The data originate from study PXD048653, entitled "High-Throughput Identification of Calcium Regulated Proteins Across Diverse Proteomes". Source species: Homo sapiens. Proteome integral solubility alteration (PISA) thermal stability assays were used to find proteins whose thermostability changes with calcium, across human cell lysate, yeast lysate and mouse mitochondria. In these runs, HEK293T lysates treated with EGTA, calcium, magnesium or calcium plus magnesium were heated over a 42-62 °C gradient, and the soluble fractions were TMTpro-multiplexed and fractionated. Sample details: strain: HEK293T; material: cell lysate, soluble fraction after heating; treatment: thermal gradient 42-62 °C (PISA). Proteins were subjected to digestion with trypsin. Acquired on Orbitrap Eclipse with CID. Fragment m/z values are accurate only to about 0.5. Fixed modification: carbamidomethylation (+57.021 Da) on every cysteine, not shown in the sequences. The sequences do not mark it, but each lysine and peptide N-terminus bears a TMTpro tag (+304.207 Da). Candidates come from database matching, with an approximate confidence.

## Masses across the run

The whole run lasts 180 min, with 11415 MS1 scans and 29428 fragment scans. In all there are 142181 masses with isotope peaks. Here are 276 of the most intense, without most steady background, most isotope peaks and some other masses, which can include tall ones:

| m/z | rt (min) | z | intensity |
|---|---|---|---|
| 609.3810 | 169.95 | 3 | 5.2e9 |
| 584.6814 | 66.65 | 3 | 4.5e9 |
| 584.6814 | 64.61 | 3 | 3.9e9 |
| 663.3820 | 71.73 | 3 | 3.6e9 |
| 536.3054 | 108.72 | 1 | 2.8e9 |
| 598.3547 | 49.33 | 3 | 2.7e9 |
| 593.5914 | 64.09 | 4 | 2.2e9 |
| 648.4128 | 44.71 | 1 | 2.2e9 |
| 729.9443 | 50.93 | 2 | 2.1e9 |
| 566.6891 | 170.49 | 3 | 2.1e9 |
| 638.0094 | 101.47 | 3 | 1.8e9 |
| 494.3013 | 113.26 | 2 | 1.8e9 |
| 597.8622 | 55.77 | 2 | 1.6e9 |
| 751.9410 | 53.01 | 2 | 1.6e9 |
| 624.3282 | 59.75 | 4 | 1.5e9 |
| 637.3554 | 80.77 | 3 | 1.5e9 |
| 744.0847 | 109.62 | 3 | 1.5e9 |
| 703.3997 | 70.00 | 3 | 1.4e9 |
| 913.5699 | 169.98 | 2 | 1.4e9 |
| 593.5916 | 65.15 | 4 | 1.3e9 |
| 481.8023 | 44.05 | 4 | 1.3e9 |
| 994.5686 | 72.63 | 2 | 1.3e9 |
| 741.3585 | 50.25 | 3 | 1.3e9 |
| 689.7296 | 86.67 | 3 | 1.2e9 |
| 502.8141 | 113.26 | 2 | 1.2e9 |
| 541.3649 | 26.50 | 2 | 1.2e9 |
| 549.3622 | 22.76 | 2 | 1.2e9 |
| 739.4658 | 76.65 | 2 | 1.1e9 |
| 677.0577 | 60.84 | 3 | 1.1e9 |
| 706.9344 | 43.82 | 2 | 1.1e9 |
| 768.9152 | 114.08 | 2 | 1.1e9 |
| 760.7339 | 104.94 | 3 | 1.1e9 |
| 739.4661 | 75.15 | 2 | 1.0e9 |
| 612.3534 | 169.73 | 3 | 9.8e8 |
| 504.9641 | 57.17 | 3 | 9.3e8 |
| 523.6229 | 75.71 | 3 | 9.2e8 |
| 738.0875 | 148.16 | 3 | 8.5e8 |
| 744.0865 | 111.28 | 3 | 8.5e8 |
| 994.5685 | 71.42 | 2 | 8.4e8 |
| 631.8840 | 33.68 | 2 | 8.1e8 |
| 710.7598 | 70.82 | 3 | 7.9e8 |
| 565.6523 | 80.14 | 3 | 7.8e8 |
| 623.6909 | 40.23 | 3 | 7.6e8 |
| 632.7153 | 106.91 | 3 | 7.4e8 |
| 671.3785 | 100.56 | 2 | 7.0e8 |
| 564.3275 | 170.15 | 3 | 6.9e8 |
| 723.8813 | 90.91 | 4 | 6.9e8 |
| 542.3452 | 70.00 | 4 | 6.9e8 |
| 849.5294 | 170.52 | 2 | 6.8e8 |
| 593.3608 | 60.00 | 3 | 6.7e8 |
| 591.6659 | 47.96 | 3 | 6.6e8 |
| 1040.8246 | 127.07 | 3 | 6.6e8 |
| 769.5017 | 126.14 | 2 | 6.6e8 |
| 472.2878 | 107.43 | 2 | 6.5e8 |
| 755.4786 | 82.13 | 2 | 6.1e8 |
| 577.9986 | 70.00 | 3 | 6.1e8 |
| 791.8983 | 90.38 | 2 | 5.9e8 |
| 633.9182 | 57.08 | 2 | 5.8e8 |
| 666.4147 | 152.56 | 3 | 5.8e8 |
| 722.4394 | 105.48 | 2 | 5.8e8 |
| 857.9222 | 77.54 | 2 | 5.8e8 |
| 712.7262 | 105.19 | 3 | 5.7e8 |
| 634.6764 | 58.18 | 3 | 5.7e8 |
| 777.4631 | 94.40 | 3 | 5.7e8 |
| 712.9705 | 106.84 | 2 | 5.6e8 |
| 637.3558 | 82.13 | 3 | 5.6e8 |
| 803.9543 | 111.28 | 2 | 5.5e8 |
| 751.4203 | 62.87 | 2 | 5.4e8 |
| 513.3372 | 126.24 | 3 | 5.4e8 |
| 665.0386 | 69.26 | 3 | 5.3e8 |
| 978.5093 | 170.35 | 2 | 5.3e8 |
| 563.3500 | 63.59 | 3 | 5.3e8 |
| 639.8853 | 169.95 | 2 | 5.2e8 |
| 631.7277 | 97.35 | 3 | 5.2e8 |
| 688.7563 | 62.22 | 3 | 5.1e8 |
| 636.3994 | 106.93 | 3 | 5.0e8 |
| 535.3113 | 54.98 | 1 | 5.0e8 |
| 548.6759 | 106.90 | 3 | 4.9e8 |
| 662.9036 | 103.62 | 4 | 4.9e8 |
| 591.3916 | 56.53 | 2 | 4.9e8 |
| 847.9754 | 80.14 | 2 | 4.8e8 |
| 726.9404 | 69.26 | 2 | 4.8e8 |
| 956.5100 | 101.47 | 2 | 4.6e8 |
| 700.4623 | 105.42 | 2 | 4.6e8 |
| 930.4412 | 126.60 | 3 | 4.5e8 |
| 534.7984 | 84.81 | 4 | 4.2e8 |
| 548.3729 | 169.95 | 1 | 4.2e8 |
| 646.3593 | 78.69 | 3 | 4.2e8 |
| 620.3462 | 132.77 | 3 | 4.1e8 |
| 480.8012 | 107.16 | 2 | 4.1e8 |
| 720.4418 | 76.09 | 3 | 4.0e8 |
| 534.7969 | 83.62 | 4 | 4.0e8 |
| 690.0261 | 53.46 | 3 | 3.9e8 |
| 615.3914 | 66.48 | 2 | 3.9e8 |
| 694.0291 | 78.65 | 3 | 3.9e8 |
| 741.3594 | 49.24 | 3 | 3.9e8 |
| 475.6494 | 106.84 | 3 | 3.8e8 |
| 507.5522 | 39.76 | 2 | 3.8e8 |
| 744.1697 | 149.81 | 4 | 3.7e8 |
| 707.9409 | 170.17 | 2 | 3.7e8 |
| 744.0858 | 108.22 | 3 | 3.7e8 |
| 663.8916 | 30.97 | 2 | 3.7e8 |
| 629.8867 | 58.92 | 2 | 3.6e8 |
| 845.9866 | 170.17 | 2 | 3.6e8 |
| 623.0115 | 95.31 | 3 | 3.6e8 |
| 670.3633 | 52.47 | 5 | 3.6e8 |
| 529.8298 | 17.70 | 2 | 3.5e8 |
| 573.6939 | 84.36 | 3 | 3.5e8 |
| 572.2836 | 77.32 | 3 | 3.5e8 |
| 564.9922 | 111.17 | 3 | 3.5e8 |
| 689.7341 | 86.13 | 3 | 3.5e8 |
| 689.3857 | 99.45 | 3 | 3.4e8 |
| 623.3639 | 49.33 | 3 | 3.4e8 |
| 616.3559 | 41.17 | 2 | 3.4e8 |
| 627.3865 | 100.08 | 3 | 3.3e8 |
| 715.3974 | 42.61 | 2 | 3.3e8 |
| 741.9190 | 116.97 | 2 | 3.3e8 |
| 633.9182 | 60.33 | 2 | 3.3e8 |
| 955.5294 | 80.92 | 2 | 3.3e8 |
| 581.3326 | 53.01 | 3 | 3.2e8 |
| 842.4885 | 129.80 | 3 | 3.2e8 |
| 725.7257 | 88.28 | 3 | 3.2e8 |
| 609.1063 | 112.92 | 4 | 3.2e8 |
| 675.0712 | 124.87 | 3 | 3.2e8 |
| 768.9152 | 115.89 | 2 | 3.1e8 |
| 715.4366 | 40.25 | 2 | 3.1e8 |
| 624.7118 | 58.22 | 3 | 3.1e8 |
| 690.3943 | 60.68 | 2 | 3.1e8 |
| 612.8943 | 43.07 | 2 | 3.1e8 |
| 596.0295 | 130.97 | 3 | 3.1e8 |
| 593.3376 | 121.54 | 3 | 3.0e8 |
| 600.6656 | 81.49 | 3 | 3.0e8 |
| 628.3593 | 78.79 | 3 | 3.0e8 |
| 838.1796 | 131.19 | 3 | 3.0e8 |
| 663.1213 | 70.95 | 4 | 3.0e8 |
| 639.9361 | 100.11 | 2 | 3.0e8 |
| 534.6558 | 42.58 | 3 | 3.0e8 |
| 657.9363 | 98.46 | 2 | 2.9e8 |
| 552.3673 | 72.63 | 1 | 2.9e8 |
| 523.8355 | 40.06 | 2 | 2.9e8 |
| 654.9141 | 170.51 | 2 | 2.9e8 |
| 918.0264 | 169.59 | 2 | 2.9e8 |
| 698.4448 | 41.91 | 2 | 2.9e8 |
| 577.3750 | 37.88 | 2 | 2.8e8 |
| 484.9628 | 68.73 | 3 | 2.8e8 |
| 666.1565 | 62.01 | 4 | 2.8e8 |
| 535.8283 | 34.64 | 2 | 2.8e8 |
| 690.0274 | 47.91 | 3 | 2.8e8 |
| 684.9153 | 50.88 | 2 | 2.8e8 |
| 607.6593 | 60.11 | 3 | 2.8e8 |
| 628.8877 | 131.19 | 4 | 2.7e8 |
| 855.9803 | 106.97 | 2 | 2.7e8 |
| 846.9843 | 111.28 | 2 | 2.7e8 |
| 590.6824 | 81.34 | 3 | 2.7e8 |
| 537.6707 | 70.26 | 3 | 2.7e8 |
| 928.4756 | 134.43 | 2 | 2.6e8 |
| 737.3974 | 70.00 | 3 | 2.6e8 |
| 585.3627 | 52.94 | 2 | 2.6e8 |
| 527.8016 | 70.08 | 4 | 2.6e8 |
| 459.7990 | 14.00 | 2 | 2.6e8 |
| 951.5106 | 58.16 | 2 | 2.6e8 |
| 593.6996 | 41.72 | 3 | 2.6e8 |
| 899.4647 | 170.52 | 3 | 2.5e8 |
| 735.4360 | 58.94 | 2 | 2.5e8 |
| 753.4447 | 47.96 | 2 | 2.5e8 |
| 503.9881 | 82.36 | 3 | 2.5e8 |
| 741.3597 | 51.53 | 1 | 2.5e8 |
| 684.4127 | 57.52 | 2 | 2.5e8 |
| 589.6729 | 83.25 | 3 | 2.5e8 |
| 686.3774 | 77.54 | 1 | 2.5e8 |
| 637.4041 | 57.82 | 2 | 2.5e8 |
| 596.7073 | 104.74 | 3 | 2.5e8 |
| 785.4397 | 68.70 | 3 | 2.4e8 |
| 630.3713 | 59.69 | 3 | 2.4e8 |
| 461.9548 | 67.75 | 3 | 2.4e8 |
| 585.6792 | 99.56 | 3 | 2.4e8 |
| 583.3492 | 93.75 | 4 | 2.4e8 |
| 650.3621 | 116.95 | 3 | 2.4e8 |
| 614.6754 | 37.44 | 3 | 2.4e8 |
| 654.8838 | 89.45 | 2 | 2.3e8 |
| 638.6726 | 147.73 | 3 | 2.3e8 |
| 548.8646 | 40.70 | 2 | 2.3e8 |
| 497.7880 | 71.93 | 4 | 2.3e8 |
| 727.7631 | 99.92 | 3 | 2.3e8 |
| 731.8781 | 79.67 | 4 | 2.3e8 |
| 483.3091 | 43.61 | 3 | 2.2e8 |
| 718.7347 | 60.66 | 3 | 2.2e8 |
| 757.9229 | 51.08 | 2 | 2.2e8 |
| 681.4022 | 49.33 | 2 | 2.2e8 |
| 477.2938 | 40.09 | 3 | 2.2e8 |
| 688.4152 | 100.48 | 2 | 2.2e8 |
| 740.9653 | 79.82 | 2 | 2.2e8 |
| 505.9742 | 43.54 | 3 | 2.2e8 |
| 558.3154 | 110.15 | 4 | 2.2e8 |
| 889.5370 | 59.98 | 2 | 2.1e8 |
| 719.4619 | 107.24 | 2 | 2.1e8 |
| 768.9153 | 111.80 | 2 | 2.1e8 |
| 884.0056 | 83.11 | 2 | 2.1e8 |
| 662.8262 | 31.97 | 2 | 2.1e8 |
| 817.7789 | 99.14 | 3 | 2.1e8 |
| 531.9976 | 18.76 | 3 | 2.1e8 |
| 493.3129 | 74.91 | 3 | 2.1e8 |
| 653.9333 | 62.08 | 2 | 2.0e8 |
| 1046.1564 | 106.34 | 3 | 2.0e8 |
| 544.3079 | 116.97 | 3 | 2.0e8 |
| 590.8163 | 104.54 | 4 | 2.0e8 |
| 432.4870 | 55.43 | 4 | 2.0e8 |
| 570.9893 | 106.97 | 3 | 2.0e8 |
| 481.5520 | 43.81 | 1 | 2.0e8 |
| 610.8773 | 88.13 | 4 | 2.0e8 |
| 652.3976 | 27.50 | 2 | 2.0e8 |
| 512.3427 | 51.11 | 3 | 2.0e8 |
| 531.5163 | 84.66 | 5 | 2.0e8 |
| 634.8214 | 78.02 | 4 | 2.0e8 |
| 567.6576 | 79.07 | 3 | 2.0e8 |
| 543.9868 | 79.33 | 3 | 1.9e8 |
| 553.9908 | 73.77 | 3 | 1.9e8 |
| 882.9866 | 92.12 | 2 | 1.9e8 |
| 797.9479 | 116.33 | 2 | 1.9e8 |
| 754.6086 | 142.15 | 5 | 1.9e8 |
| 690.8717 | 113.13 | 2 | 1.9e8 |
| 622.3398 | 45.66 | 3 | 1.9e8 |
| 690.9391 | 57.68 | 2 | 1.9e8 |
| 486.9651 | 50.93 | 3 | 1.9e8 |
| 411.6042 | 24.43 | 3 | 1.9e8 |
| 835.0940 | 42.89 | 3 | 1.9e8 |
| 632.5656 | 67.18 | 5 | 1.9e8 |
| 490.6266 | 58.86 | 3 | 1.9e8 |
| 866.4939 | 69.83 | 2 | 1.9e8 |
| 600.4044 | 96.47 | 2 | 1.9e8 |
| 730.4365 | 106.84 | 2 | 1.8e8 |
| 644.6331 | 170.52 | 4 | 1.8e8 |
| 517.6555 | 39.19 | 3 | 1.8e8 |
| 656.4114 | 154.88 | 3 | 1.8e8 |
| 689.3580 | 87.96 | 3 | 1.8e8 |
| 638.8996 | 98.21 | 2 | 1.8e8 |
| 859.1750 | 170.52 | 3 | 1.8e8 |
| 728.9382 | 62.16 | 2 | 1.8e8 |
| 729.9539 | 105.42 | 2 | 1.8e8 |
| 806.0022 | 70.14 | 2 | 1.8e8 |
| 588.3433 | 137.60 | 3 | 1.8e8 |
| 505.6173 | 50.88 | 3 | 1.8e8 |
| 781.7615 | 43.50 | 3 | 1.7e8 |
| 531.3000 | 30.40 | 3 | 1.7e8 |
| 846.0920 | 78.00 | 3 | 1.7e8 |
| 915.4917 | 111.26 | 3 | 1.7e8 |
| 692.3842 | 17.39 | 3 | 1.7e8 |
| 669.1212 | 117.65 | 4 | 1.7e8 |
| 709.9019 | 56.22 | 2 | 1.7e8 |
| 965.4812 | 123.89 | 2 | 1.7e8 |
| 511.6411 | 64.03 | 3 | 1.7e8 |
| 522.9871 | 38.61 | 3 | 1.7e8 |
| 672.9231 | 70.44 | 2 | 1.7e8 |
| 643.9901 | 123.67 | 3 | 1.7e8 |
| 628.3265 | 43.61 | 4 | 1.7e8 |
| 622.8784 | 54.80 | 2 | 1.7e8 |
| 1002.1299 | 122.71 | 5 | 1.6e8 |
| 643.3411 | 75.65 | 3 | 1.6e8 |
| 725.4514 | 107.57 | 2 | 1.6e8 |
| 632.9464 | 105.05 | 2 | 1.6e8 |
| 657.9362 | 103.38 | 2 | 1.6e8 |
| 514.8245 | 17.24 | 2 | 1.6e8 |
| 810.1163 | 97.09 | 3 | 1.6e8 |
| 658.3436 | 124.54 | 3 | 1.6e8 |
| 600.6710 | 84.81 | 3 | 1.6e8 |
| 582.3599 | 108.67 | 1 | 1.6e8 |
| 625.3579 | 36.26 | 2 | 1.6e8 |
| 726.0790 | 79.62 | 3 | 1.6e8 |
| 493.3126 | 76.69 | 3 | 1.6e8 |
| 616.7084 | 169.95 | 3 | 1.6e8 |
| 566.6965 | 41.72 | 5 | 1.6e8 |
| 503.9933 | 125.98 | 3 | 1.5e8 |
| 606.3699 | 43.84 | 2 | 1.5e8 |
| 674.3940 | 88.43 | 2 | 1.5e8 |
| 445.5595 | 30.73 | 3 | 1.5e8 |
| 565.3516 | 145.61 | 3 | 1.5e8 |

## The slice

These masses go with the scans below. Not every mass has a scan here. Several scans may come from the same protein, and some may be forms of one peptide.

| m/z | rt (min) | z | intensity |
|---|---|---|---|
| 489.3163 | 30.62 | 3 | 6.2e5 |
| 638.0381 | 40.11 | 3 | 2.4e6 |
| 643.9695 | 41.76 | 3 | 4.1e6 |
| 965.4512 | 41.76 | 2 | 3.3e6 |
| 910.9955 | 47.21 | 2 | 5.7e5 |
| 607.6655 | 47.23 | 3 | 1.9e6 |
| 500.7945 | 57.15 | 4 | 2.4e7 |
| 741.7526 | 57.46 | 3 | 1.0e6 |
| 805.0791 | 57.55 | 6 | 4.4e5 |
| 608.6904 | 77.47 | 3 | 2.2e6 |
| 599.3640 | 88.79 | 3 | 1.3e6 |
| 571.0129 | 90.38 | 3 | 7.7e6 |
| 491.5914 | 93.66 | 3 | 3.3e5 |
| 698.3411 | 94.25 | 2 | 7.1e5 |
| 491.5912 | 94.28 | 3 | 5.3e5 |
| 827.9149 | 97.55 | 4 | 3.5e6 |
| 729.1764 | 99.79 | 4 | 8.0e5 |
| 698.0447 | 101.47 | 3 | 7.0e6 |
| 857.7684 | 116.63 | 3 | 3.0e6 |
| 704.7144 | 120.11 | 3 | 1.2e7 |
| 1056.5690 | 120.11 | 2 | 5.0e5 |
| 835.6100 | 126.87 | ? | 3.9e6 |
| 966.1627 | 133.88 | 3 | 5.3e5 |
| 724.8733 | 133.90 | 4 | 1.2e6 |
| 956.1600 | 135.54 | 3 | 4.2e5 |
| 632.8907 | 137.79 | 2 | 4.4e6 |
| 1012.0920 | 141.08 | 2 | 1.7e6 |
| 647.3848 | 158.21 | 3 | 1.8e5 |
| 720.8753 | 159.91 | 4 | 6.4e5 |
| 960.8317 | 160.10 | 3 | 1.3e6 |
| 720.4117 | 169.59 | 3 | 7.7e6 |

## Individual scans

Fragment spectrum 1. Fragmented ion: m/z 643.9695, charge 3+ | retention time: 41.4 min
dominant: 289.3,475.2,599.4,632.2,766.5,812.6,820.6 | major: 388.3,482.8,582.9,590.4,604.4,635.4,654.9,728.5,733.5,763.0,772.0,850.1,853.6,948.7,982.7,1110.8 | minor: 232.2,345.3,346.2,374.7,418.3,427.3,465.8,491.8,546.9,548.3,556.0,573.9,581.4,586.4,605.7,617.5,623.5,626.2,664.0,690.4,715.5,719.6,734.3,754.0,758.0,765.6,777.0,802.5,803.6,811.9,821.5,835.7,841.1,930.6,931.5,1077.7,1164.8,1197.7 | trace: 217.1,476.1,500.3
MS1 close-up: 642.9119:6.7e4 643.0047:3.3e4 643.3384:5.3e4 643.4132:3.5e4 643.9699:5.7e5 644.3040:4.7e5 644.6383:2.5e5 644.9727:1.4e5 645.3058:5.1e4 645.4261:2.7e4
Proposed sequence: GWSMSEQSEESVGGR 0.99
Annotated peaks: [(232.2, "y2"), (289.3, "y3"), (388.3, "y4"), (427.3, "b5(2+)"), (475.2, "y9(2+)"), (546.9, "b7-18(2+)"), (548.3, "b2"), (556.0, "b7(2+)"), (573.9, "y11-18(2+)"), (582.9, "y11(2+)"), (586.4, "y6-18"), (590.4, "b8-18(2+)"), (599.4, "b8(2+)"), (604.4, "y6"), (617.5, "b3-18"), (635.4, "b3"), (654.9, "b9-18(2+)"), (664.0, "b9(2+)"), (715.5, "y7-18"), (719.6, "b10-18(2+)"), (728.5, "b10(2+)"), (733.5, "y7"), (763.0, "b11-18(2+)"), (766.5, "b4"), (772.0, "b11(2+)"), (802.5, "y8-18"), (812.6, "b12-18(2+)"), (820.6, "y8"), (841.1, "b13-18(2+)"), (850.1, "b13(2+)"), (853.6, "b5"), (930.6, "y9-18"), (948.7, "y9"), (982.7, "b6"), (1077.7, "y10"), (1110.8, "b7"), (1197.7, "b8")]

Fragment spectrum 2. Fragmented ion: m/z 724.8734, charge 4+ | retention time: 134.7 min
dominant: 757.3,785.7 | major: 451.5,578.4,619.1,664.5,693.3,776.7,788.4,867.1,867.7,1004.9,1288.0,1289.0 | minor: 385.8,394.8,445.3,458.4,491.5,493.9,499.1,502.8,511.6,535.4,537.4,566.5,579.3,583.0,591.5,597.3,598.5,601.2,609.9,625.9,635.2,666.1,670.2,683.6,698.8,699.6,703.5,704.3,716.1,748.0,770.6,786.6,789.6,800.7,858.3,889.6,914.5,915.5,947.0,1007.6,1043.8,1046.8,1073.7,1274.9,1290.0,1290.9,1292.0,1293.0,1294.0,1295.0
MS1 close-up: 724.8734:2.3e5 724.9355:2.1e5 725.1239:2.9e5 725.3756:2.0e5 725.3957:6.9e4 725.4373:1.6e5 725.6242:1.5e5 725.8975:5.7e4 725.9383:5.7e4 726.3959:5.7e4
Proposed sequence: GESPLTDCYGPFSGQLIATM(+15.99)K 0.99
Annotated peaks: [(385.8, "y4(2+)"), (451.5, "y1"), (491.5, "b2"), (499.1, "y6(2+)"), (578.4, "b3"), (579.3, "b3 iso1"), (591.5, "y8(2+)"), (598.5, "y2"), (635.2, "y9(2+)"), (664.5, "b9(2+)"), (693.3, "b10(2+)"), (699.6, "y3 or y10-18(2+)"), (757.3, "y11(2+)"), (770.6, "y4"), (776.7, "y12-18(2+)"), (785.7, "y12(2+)"), (788.4, "b5"), (789.6, "b5 iso1"), (867.1, "y13(2+)"), (889.6, "b6"), (947.0, "y14(2+)"), (1004.9, "y15(2+)"), (1007.6, "b16(2+)")]

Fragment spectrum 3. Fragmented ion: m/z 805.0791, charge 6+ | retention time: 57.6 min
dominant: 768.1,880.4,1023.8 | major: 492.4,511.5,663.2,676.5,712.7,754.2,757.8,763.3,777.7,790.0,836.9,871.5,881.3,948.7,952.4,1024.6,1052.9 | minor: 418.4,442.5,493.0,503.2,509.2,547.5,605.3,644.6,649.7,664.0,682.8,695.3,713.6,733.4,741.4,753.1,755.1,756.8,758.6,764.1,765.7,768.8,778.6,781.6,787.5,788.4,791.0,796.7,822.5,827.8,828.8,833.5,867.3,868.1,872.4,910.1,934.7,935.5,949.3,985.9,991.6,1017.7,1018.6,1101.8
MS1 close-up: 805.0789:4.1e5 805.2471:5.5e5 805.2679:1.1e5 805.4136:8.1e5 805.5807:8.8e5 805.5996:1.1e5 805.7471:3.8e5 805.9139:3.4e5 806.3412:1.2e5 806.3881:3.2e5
Proposed sequence: DKMPEDVTFSPQDETQTANHKPEEHPEENTK 0.98
Annotated peaks: [(492.4, "b3(2+)"), (511.5, "y6(2+)"), (663.2, "b6(2+)"), (712.7, "b7(2+)"), (763.3, "b8(2+)"), (880.4, "b10(2+)")]

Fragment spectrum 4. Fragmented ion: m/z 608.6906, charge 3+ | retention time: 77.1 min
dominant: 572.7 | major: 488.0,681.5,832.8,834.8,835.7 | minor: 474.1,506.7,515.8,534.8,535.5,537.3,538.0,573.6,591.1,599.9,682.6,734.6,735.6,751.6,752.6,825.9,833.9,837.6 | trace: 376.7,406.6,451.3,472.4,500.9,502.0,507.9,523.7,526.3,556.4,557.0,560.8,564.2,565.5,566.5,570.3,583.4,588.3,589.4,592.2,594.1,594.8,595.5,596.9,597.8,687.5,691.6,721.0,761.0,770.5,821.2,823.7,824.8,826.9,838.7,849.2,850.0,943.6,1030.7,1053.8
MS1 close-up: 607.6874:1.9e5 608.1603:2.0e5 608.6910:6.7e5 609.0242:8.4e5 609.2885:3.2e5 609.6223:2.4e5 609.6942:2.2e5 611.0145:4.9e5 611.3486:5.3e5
Proposed sequence: NFDVGHVPIRLPR 0.85
Annotated peaks: [(488.0, "b6(2+)"), (566.5, "b2"), (572.7, "y10(2+)"), (681.5, "b3"), (682.6, "b3 iso1"), (734.6, "y6-17"), (751.6, "y6"), (837.6, "b5")]

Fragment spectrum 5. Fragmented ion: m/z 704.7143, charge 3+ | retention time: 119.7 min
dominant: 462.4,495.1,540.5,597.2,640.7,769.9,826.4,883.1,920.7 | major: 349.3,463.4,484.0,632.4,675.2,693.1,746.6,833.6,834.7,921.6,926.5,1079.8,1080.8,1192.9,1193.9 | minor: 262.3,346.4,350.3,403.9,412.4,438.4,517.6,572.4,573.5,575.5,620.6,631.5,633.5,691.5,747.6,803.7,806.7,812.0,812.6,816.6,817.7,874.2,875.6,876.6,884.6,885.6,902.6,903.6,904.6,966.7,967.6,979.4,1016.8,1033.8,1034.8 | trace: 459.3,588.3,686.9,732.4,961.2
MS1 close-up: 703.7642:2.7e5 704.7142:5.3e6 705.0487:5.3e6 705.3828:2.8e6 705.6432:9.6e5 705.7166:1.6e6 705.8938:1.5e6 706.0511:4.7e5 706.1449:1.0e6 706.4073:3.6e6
Proposed sequence: TTLADCLISSNGIISSR 0.99
Annotated peaks: [(262.3, "y2"), (349.3, "y3"), (350.3, "y3 iso1"), (462.4, "y4"), (463.4, "y4 iso1"), (484.0, "b6(2+)"), (517.6, "y10(2+)"), (540.5, "b7(2+)"), (575.5, "y5"), (597.2, "b8(2+)"), (620.6, "b3"), (631.5, "b9-18(2+)"), (632.4, "y6"), (633.5, "y6 iso1"), (640.7, "b9(2+)"), (675.2, "b10-18(2+)"), (691.5, "b4"), (746.6, "y7"), (747.6, "y7 iso1"), (769.9, "b12(2+)"), (803.7, "y15(2+)"), (806.7, "b5"), (816.6, "y8-17"), (826.4, "b13(2+)"), (833.6, "y8"), (834.7, "y8 iso1"), (902.6, "y9-18"), (920.7, "y9"), (921.6, "y9 iso1"), (966.7, "b6"), (967.6, "b6 iso1"), (1016.8, "y10-17"), (1033.8, "y10"), (1034.8, "y10 iso1"), (1079.8, "b7"), (1080.8, "b7 iso1"), (1192.9, "b8")]

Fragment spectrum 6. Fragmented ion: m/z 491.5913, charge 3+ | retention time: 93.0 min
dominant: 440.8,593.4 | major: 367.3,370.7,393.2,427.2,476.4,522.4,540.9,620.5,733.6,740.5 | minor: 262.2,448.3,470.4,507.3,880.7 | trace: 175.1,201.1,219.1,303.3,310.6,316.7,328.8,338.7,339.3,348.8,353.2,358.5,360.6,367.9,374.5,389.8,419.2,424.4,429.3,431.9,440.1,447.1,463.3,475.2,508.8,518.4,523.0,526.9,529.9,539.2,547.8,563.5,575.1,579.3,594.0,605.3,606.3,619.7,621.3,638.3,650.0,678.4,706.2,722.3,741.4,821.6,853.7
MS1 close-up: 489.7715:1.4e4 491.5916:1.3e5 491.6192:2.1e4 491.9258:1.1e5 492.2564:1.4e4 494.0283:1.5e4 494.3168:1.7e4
Proposed sequence: MALLM(+15.99)AEMSR 0.99
Annotated peaks: [(175.1, "y1"), (262.2, "y2"), (367.3, "b4(2+)"), (370.7, "y6(2+)"), (393.2, "y3"), (427.2, "y7(2+)"), (440.8, "b5(2+)"), (476.4, "b6(2+)"), (507.3, "b2"), (522.4, "y4"), (540.9, "b7(2+)"), (593.4, "y5"), (620.5, "b3"), (621.3, "b3 iso1"), (650.0, "b9(2+)"), (722.3, "y6-18"), (733.6, "b4"), (740.5, "y6"), (741.4, "y6 iso1"), (880.7, "b5")]

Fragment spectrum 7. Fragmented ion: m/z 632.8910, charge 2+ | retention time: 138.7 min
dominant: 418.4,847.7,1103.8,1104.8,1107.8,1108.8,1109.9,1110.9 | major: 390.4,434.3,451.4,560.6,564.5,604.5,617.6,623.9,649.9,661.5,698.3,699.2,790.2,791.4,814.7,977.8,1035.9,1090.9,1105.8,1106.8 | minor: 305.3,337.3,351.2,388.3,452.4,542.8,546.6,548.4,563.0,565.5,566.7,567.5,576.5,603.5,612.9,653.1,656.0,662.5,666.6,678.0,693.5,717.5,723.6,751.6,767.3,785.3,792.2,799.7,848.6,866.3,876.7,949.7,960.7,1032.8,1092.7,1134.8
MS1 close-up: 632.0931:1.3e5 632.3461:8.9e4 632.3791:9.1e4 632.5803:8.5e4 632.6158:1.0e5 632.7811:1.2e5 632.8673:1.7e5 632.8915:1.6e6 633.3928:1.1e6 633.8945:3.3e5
Proposed sequence: IWPLYLR 0.98
Annotated peaks: [(390.4, "a1"), (418.4, "b1"), (434.3, "y3-17"), (451.4, "y3"), (452.4, "y3 iso1"), (564.5, "y4"), (565.5, "y4 iso1"), (576.5, "a2"), (604.5, "b2"), (623.9, "precursor-18(2+)"), (661.5, "y5"), (662.5, "y5 iso1"), (814.7, "b4"), (847.7, "y6"), (848.6, "y6 iso1"), (949.7, "a5"), (977.8, "b5"), (1090.9, "b6")]

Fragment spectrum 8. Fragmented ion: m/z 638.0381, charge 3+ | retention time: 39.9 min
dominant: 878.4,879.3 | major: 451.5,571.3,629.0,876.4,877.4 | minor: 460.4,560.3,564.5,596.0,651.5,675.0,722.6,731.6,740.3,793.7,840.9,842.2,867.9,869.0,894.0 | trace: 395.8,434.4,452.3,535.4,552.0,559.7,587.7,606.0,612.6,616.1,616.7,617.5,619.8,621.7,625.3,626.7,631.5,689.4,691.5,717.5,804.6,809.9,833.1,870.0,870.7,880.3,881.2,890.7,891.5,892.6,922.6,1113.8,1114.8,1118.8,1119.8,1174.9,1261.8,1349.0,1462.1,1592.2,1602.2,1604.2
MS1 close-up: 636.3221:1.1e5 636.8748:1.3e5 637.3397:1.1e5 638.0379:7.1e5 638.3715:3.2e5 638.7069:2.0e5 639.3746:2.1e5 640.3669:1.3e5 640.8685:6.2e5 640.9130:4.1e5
Proposed sequence: ETVREAEAASIK 0.99
Annotated peaks: [(395.8, "b4(2+)"), (451.5, "y1"), (452.3, "y1 iso1"), (560.3, "b7(2+)"), (564.5, "y2"), (596.0, "b8(2+)"), (651.5, "y3"), (675.0, "b10(2+)"), (722.6, "y4"), (740.3, "y11(2+)"), (793.7, "y5"), (922.6, "y6"), (1119.8, "b7"), (1261.8, "b9")]

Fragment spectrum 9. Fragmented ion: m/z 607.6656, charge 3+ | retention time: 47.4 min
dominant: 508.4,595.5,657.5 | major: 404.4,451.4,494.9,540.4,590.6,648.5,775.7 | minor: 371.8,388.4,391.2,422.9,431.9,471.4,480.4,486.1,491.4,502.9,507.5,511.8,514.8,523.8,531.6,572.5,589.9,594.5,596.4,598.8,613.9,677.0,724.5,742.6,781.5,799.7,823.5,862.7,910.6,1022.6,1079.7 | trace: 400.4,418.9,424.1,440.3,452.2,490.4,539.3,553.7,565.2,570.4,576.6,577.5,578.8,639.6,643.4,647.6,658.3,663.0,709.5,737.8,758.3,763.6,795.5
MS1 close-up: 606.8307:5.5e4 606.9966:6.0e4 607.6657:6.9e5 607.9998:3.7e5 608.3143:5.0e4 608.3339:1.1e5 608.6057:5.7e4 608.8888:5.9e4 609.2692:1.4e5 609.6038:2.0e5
Proposed sequence: VSVGQSCGFSGK 0.99
Annotated peaks: [(388.4, "b5(2+)"), (404.4, "b1"), (431.9, "b6(2+)"), (451.4, "y1"), (480.4, "y6(2+)"), (502.9, "b7-18(2+)"), (508.4, "y2"), (523.8, "y7(2+)"), (540.4, "b8(2+)"), (572.5, "b3-18"), (577.5, "y3-18"), (590.6, "b3"), (595.5, "y3"), (596.4, "y3 iso1"), (613.9, "b9(2+)"), (647.6, "b4"), (648.5, "b10-18(2+)"), (657.5, "b10(2+)"), (709.5, "y11(2+)"), (742.6, "y4"), (775.7, "b5"), (799.7, "y5"), (862.7, "b6"), (1022.6, "b7"), (1079.7, "b8")]

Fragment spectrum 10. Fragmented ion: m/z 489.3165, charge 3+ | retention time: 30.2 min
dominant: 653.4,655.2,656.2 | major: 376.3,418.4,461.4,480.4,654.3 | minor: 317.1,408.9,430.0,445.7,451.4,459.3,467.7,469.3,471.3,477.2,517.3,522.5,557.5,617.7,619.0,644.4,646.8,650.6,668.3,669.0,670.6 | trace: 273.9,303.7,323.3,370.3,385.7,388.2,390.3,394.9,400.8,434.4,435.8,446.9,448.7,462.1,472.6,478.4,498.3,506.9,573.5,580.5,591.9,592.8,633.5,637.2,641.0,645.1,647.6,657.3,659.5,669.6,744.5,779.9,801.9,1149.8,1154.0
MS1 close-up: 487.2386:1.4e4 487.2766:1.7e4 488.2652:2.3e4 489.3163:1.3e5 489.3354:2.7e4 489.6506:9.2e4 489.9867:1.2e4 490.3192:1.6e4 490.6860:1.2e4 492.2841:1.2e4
Proposed sequence: RLIEQAK 0.45; else RLLEQAK 0.45
I/L variants: identical fragment masses.
Annotated peaks for the leading candidate: [(390.3, "y4(2+)"), (408.9, "b4(2+)"), (434.4, "y1-17"), (446.9, "y5(2+)"), (451.4, "y1"), (461.4, "b1"), (522.5, "y2"), (557.5, "b2-17"), (633.5, "y3-17"), (650.6, "y3"), (659.5, "a3"), (669.6, "b3-18"), (670.6, "b3-17")]

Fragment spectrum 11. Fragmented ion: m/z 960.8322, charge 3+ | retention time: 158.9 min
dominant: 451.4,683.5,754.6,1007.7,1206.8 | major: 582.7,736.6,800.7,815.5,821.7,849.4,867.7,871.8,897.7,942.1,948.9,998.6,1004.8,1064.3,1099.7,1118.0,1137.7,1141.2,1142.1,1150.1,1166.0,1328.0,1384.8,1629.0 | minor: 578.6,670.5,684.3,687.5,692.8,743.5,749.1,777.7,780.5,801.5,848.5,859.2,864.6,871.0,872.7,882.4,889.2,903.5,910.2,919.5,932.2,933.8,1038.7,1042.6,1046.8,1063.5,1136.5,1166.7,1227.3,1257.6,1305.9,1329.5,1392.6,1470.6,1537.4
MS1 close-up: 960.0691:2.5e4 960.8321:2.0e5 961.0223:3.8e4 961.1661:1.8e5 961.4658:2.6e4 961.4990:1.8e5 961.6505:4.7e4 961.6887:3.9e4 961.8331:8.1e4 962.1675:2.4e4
Relative to scan 2, this peptide measures about 15.99 Da lighter. The peaks in common include that scan's b3, b10(2+), b16(2+) and y1. Shifted by that mass, divided by the ion's charge: that scan's y4 to 754.6, y11(2+) to 749.1, y12(2+) to 777.7.
Proposed sequence: GESPLTDCYGPFSGQLIATMK 0.99
Annotated peaks: [(451.4, "y1"), (578.6, "b3"), (683.5, "y3"), (692.8, "b10(2+)"), (736.6, "y4-18"), (749.1, "y11(2+)"), (754.6, "y4"), (777.7, "y12(2+)"), (867.7, "y5"), (942.1, "b15-18(2+)"), (1004.8, "b7"), (1007.7, "b16(2+)"), (1064.3, "b17(2+)"), (1099.7, "b18(2+)"), (1141.2, "b19-18(2+)"), (1150.1, "b19(2+)"), (1166.0, "y8"), (1206.8, "b20-18(2+)"), (1328.0, "b9"), (1384.8, "b10"), (1629.0, "b12")]

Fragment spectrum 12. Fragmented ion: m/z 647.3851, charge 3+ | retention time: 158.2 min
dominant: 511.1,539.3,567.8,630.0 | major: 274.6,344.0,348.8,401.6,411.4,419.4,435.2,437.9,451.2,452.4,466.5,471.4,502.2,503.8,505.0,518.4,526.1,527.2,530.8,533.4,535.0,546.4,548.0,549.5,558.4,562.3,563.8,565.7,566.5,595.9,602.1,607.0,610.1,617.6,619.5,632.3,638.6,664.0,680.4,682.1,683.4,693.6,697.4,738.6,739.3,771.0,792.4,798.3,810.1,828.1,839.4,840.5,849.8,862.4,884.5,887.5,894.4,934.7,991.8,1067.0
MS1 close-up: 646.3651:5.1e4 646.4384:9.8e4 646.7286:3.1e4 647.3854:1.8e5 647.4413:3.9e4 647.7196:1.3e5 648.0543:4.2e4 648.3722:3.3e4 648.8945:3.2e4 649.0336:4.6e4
Proposed sequence: no reliable match

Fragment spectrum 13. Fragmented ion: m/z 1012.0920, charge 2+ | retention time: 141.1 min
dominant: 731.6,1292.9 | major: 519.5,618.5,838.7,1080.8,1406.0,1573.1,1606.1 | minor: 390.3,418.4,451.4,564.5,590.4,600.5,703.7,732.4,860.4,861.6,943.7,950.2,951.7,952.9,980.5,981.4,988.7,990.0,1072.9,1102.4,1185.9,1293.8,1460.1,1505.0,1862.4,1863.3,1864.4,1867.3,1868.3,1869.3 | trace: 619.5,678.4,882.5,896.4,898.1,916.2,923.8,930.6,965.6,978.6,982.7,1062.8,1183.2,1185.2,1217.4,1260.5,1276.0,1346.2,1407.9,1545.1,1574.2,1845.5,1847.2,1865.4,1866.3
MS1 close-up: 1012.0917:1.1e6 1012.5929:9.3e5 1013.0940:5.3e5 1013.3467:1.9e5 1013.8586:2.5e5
Proposed sequence: LTVLPDEICNLK 0.99
Annotated peaks: [(390.3, "a1"), (418.4, "b1"), (451.4, "y1"), (519.5, "b2"), (564.5, "y2"), (600.5, "b3-18"), (618.5, "b3"), (619.5, "b3 iso1"), (731.6, "b4"), (732.4, "b4 iso1"), (838.7, "y4"), (943.7, "b6"), (951.7, "y5"), (1062.8, "y6-18"), (1072.9, "b7"), (1080.8, "y6"), (1185.9, "b8"), (1292.9, "y8"), (1293.8, "y8 iso1"), (1406.0, "y9"), (1460.1, "b10"), (1505.0, "y10"), (1545.1, "a11"), (1573.1, "b11"), (1574.2, "b11 iso1"), (1606.1, "y11")]

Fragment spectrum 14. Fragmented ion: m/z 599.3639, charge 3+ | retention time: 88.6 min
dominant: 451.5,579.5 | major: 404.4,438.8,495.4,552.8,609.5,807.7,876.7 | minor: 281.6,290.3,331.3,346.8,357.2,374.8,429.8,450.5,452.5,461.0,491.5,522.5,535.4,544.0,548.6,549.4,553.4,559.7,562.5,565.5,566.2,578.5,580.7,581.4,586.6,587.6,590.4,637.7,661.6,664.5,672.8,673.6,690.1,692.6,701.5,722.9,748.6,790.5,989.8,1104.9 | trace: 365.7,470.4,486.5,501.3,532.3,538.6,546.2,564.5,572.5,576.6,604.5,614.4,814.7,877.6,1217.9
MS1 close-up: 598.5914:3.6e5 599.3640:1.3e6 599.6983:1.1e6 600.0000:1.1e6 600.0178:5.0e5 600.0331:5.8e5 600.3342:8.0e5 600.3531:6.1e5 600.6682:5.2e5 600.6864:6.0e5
Proposed sequence: VSLGSQIDLQK 0.99
Annotated peaks: [(374.8, "b5(2+)"), (404.4, "b1"), (429.8, "b6-18(2+)"), (438.8, "b6(2+)"), (451.5, "y1"), (452.5, "y1 iso1"), (461.0, "y5(2+)"), (486.5, "b7-18(2+)"), (491.5, "b2"), (495.4, "b7(2+)"), (544.0, "b8-18(2+)"), (552.8, "b8(2+)"), (562.5, "y2-17"), (576.6, "a3"), (579.5, "y2"), (586.6, "b3-18"), (587.6, "b3-17"), (604.5, "b3"), (609.5, "b9(2+)"), (661.6, "b4"), (664.5, "b10-18(2+)"), (673.6, "b10(2+)"), (692.6, "y3"), (748.6, "b5"), (807.7, "y4"), (876.7, "b6"), (877.6, "b6 iso1"), (989.8, "b7"), (1104.9, "b8"), (1217.9, "b9")]

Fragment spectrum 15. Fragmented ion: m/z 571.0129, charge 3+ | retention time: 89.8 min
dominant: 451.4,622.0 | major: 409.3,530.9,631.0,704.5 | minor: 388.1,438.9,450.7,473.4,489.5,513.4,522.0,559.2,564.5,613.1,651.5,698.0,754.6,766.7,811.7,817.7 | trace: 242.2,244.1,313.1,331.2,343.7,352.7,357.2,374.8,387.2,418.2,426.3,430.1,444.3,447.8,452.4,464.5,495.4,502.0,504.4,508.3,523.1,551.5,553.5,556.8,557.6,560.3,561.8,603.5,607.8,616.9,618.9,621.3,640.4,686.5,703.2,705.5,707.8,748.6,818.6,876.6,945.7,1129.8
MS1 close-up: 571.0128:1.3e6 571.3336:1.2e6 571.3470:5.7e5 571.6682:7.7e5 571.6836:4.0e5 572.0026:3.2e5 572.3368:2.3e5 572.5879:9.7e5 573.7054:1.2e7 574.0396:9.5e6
Proposed sequence: LASQLQDSLK 0.99
Annotated peaks: [(409.3, "b5(2+)"), (447.8, "y5(2+)"), (451.4, "y1"), (452.4, "y1 iso1"), (473.4, "b6(2+)"), (489.5, "b2"), (504.4, "y6(2+)"), (522.0, "b7-18(2+)"), (530.9, "b7(2+)"), (564.5, "y2"), (622.0, "b9-18(2+)"), (631.0, "b9(2+)"), (651.5, "y3"), (686.5, "b4-18"), (704.5, "b4"), (705.5, "b4 iso1"), (748.6, "y4-18"), (766.7, "y4"), (817.7, "b5"), (818.6, "b5 iso1"), (945.7, "b6")]

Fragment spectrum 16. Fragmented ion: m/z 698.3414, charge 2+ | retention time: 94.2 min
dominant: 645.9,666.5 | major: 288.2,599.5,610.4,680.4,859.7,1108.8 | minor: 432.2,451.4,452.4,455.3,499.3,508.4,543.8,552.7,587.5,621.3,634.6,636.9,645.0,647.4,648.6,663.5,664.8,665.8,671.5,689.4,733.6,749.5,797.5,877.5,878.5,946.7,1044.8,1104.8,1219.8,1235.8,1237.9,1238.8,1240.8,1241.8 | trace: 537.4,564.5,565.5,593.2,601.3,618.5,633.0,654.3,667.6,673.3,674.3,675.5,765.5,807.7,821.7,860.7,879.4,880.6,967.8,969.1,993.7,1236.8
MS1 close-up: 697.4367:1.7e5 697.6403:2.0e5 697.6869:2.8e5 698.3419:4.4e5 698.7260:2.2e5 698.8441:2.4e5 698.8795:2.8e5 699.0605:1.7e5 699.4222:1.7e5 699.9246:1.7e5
Proposed sequence: FFPYSSADAS 0.90
Annotated peaks: [(537.4, "y6"), (599.5, "b2"), (689.4, "precursor-18(2+)"), (797.5, "y8"), (859.7, "b4"), (860.7, "b4 iso1"), (946.7, "b5"), (1104.8, "b7"), (1219.8, "b8")]

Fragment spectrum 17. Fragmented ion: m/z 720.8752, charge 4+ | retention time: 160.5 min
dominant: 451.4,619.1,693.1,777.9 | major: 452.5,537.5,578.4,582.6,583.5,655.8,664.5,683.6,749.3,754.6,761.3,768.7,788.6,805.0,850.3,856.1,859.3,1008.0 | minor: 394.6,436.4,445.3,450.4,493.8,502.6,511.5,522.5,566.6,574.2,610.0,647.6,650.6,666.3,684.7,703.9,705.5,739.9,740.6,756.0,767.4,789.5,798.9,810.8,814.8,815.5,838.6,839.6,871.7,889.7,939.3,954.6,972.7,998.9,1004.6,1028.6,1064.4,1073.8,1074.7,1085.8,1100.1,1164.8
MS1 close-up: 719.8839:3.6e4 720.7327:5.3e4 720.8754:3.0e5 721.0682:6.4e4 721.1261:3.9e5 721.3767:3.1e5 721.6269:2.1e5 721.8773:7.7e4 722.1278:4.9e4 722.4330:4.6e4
Same neutral mass as scan 11, in a different charge state, but 2 min later. Shared peaks include that scan's b10(2+), b16(2+), b17(2+), y1, y3, y4, y11(2+) and y12(2+).
Proposed sequence: GESPLTDCYGPFSGQLIATMK 0.99
Annotated peaks: [(451.4, "y1"), (452.5, "y1 iso1"), (578.4, "b3"), (582.6, "y2"), (583.5, "y2 iso1"), (683.6, "y3"), (684.7, "y3 iso1"), (693.1, "b10(2+)"), (749.3, "y11(2+)"), (754.6, "y4"), (768.7, "y12-18(2+)"), (777.9, "y12(2+)"), (788.6, "b5"), (789.5, "b5 iso1"), (859.3, "y13(2+)"), (871.7, "b6-18"), (889.7, "b6"), (939.3, "y14(2+)"), (1004.6, "b7"), (1008.0, "b16(2+)"), (1064.4, "b17(2+)"), (1164.8, "b8")]

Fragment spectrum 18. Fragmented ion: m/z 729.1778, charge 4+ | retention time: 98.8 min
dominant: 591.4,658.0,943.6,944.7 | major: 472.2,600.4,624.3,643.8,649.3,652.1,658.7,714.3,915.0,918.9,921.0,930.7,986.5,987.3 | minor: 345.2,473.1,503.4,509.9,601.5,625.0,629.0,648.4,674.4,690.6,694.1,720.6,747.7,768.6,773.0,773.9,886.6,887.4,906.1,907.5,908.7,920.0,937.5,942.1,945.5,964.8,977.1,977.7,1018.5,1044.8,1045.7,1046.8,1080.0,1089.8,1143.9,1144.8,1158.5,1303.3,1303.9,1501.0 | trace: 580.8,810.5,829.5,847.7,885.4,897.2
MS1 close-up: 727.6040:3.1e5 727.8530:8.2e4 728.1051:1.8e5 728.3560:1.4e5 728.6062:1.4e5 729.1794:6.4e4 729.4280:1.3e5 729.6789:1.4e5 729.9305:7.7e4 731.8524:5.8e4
Proposed sequence: KKEDIEDVTPVFPQLSR 0.65
Annotated peaks: [(472.2, "y8(2+)"), (503.4, "y4"), (600.4, "y5"), (601.5, "y5 iso1"), (624.3, "b8(3+)"), (658.0, "b9(3+)"), (747.7, "y6"), (829.5, "y7-17"), (943.6, "y8"), (944.7, "y8 iso1"), (986.5, "b9(2+)"), (1044.8, "y9"), (1045.7, "y9 iso1"), (1143.9, "y10"), (1501.0, "y13")]

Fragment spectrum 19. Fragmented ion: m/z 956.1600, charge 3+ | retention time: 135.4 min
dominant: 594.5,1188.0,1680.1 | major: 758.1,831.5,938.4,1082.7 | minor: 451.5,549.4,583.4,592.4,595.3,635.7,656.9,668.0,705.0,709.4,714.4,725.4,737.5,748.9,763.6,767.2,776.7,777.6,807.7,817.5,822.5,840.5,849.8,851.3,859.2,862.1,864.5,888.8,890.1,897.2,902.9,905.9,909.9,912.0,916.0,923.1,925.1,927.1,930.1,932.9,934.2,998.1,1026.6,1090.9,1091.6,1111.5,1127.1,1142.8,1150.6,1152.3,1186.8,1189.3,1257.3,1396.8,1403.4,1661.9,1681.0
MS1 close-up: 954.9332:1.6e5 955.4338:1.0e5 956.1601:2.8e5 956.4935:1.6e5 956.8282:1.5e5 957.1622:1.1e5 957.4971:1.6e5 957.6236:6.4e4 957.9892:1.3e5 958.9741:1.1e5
Proposed sequence: LMCTGSQTFDSFPPETQALK 0.99
Annotated peaks: [(451.5, "y1"), (549.4, "b2"), (594.5, "y8(2+)"), (635.7, "y3"), (668.0, "y9(2+)"), (709.4, "b3"), (714.4, "b10-18(2+)"), (758.1, "b11-18(2+)"), (763.6, "y4"), (767.2, "b11(2+)"), (831.5, "b12-18(2+)"), (840.5, "b12(2+)"), (849.8, "b5-18"), (1082.7, "b7"), (1090.9, "y7"), (1152.3, "b18(2+)"), (1188.0, "y8"), (1661.9, "b12-18"), (1680.1, "b12"), (1681.0, "b12 iso1")]

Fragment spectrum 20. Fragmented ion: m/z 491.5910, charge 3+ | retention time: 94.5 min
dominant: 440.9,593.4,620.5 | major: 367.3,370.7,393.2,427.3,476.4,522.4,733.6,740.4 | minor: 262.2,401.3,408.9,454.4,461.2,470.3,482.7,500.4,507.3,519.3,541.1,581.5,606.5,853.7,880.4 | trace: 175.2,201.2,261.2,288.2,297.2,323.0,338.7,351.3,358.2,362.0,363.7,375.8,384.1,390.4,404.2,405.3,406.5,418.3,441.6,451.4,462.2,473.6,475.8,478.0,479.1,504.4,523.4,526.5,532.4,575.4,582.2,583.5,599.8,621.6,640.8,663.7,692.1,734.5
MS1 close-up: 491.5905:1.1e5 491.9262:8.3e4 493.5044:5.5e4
The same precursor as scan 6, but 2 min later. The peaks in common include that scan's y1, y2, y3, y4, y5, y6, y6(2+) and y7(2+).
Proposed sequence: MALLM(+15.99)AEMSR 0.99
Annotated peaks: [(175.2, "y1"), (262.2, "y2"), (297.2, "y5(2+)"), (367.3, "b4(2+)"), (370.7, "y6(2+)"), (393.2, "y3"), (427.3, "y7(2+)"), (440.9, "b5(2+)"), (476.4, "b6(2+)"), (504.4, "y4-18"), (507.3, "b2"), (519.3, "y9(2+)"), (522.4, "y4"), (523.4, "y4 iso1"), (541.1, "b7(2+)"), (575.4, "y5-18"), (593.4, "y5"), (606.5, "b8(2+)"), (620.5, "b3"), (621.6, "b3 iso1"), (733.6, "b4"), (734.5, "b4 iso1"), (740.4, "y6")]

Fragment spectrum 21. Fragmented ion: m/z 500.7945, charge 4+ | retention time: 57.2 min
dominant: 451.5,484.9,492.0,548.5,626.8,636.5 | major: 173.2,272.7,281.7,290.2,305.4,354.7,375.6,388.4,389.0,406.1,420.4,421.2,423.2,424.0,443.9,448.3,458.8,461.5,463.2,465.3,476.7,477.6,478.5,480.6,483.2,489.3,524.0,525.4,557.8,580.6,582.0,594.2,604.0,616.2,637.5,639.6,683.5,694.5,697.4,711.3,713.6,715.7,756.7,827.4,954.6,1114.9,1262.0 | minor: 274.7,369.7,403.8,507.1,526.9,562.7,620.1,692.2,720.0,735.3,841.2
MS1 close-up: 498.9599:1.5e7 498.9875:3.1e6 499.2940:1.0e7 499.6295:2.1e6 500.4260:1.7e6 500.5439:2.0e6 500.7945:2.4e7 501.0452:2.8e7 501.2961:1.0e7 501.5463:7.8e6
Proposed sequence: ALPEVHYHLGQK 0.99
Annotated peaks: [(290.2, "y2(2+)"), (375.6, "y4(2+)"), (443.9, "y5(2+)"), (451.5, "y1"), (461.5, "a2"), (476.7, "b6(2+)"), (489.3, "b2"), (525.4, "y6(2+)"), (557.8, "b7(2+)"), (594.2, "y7(2+)"), (626.8, "b8(2+)"), (636.5, "y3"), (637.5, "y3 iso1"), (697.4, "b4-18"), (711.3, "b10(2+)"), (715.7, "b4"), (756.7, "y10(2+)"), (1114.9, "b7")]

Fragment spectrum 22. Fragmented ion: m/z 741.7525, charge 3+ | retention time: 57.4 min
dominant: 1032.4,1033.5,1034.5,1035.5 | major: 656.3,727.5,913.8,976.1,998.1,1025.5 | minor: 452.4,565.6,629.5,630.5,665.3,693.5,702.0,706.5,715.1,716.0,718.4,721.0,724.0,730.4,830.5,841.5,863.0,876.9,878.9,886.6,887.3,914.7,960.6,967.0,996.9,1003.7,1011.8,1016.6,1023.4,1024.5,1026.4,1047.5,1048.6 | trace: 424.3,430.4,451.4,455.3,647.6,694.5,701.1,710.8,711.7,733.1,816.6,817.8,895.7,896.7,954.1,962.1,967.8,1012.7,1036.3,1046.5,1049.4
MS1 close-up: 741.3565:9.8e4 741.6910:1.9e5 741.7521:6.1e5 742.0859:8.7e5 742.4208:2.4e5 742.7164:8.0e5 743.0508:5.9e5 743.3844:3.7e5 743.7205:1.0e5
Proposed sequence: FIQTTASTRPSVSAPTVR 0.99
Annotated peaks: [(452.4, "b1"), (565.6, "b2"), (630.5, "y6"), (656.3, "b9(2+) or y13-18(2+)"), (816.6, "y8"), (876.9, "b14(2+)"), (913.8, "y9"), (914.7, "y9 iso1"), (1025.5, "b17(2+)")]

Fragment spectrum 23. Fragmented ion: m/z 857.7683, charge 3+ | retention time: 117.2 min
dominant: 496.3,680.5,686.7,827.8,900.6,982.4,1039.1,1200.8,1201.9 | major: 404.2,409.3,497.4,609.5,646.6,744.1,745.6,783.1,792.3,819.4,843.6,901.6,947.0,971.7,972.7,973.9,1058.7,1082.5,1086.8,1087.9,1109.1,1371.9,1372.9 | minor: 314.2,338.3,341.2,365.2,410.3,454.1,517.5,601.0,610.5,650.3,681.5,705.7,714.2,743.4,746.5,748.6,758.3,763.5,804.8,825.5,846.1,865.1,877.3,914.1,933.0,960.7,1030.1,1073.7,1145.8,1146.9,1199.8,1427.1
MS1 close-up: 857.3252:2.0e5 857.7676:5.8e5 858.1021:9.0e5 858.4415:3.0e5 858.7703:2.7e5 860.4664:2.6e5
Proposed sequence: VLEVDPENPESSAGYAISAYR 0.99
Annotated peaks: [(338.3, "y2"), (409.3, "y3"), (410.3, "y3 iso1"), (496.3, "y4"), (497.4, "y4 iso1"), (517.5, "b2"), (609.5, "y5"), (610.5, "y5 iso1"), (646.6, "b3"), (680.5, "y6"), (681.5, "y6 iso1"), (686.7, "y13(2+)"), (714.2, "b10(2+)"), (743.4, "y14(2+)"), (745.6, "b4"), (746.5, "b4 iso1"), (748.6, "b11-18(2+)"), (792.3, "b12-18(2+)"), (825.5, "y7-18"), (827.8, "b13-18(2+)"), (843.6, "y7"), (865.1, "b14(2+)"), (900.6, "y8"), (901.6, "y8 iso1"), (914.1, "y17(2+)"), (947.0, "b15(2+)"), (971.7, "y9"), (972.7, "y9 iso1"), (982.4, "b16(2+)"), (1058.7, "y10 or a7"), (1082.5, "b18(2+)"), (1086.8, "b7"), (1087.9, "b7 iso1"), (1145.8, "y11"), (1200.8, "b8"), (1201.9, "b8 iso1"), (1371.9, "y13"), (1372.9, "y13 iso1")]

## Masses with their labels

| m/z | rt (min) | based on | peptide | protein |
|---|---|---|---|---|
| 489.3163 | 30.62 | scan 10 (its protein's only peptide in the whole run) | RLIEQAK (I or L uncertain) | FASTK (or a close relative) (rests on one peptide) |
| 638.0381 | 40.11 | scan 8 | ETVREAEAASIK | VCL |
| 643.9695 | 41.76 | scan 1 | GWSMSEQSEESVGGR | LIMA1 |
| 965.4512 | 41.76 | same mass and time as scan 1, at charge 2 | GWSMSEQSEESVGGR | LIMA1 |
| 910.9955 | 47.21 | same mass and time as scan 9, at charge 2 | VSVGQSCGFSGK | COBL |
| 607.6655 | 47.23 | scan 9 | VSVGQSCGFSGK | COBL |
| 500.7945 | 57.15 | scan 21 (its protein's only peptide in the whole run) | ALPEVHYHLGQK | GALT (rests on one peptide) |
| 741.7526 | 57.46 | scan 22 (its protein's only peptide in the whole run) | FIQTTASTRPSVSAPTVR | SBNO1 (rests on one peptide) |
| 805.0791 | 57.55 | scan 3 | DKMPEDVTFSPQDETQTANHKPEEHPEENTK | PLEKHA5 |
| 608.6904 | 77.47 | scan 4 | NFDVGHVPIRLPR | METAP2 |
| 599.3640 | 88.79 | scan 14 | VSLGSQIDLQK | COBL |
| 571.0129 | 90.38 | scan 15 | LASQLQDSLK | VCL |
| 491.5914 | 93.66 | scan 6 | MALLM(+15.99)AEMSR | VCL |
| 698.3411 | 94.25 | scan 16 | FFPYSSADAS | STK10 |
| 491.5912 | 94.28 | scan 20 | MALLM(+15.99)AEMSR | VCL |
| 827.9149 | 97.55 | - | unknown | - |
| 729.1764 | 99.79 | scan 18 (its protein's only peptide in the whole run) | KKEDIEDVTPVFPQLSR (uncertain) | FSIP1, if the peptide is right (rests on one peptide) |
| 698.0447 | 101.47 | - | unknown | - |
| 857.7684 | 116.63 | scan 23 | VLEVDPENPESSAGYAISAYR | IFIT1 |
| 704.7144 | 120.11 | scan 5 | TTLADCLISSNGIISSR | EFL1 |
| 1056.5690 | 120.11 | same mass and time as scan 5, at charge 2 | TTLADCLISSNGIISSR | EFL1 |
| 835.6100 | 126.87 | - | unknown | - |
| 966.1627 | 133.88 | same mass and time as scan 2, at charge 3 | GESPLTDCYGPFSGQLIATM(+15.99)K | EFL1 |
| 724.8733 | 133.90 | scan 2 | GESPLTDCYGPFSGQLIATM(+15.99)K | EFL1 |
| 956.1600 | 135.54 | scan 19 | LMCTGSQTFDSFPPETQALK | EFL1 |
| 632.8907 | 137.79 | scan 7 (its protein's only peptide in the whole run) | IWPLYLR | XAB2 (rests on one peptide) |
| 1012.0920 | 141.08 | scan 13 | LTVLPDEICNLK | LRRC57 |
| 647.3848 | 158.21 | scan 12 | unknown | - |
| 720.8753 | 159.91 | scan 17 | GESPLTDCYGPFSGQLIATMK | EFL1 |
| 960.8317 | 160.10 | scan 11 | GESPLTDCYGPFSGQLIATMK | EFL1 |
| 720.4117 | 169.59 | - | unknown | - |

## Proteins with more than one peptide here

- Scans 2, 5, 11, 17 and 19: 3 peptides of Elongation factor-like GTPase 1 (EFL1, Q7Z2Z2). These scans cover residues 33-49, 377-396 and 946-966 of its 1120 residues.
- Scans 6, 8, 15 and 20: 3 peptides of Vinculin (VCL, P18206). These scans cover residues 572-581, 994-1003 and 1104-1115 of its 1134 residues.
- Scans 9 and 14: 2 peptides of Protein cordon-bleu (COBL, O75128). These scans cover residues 320-330 and 987-998 of its 1261 residues.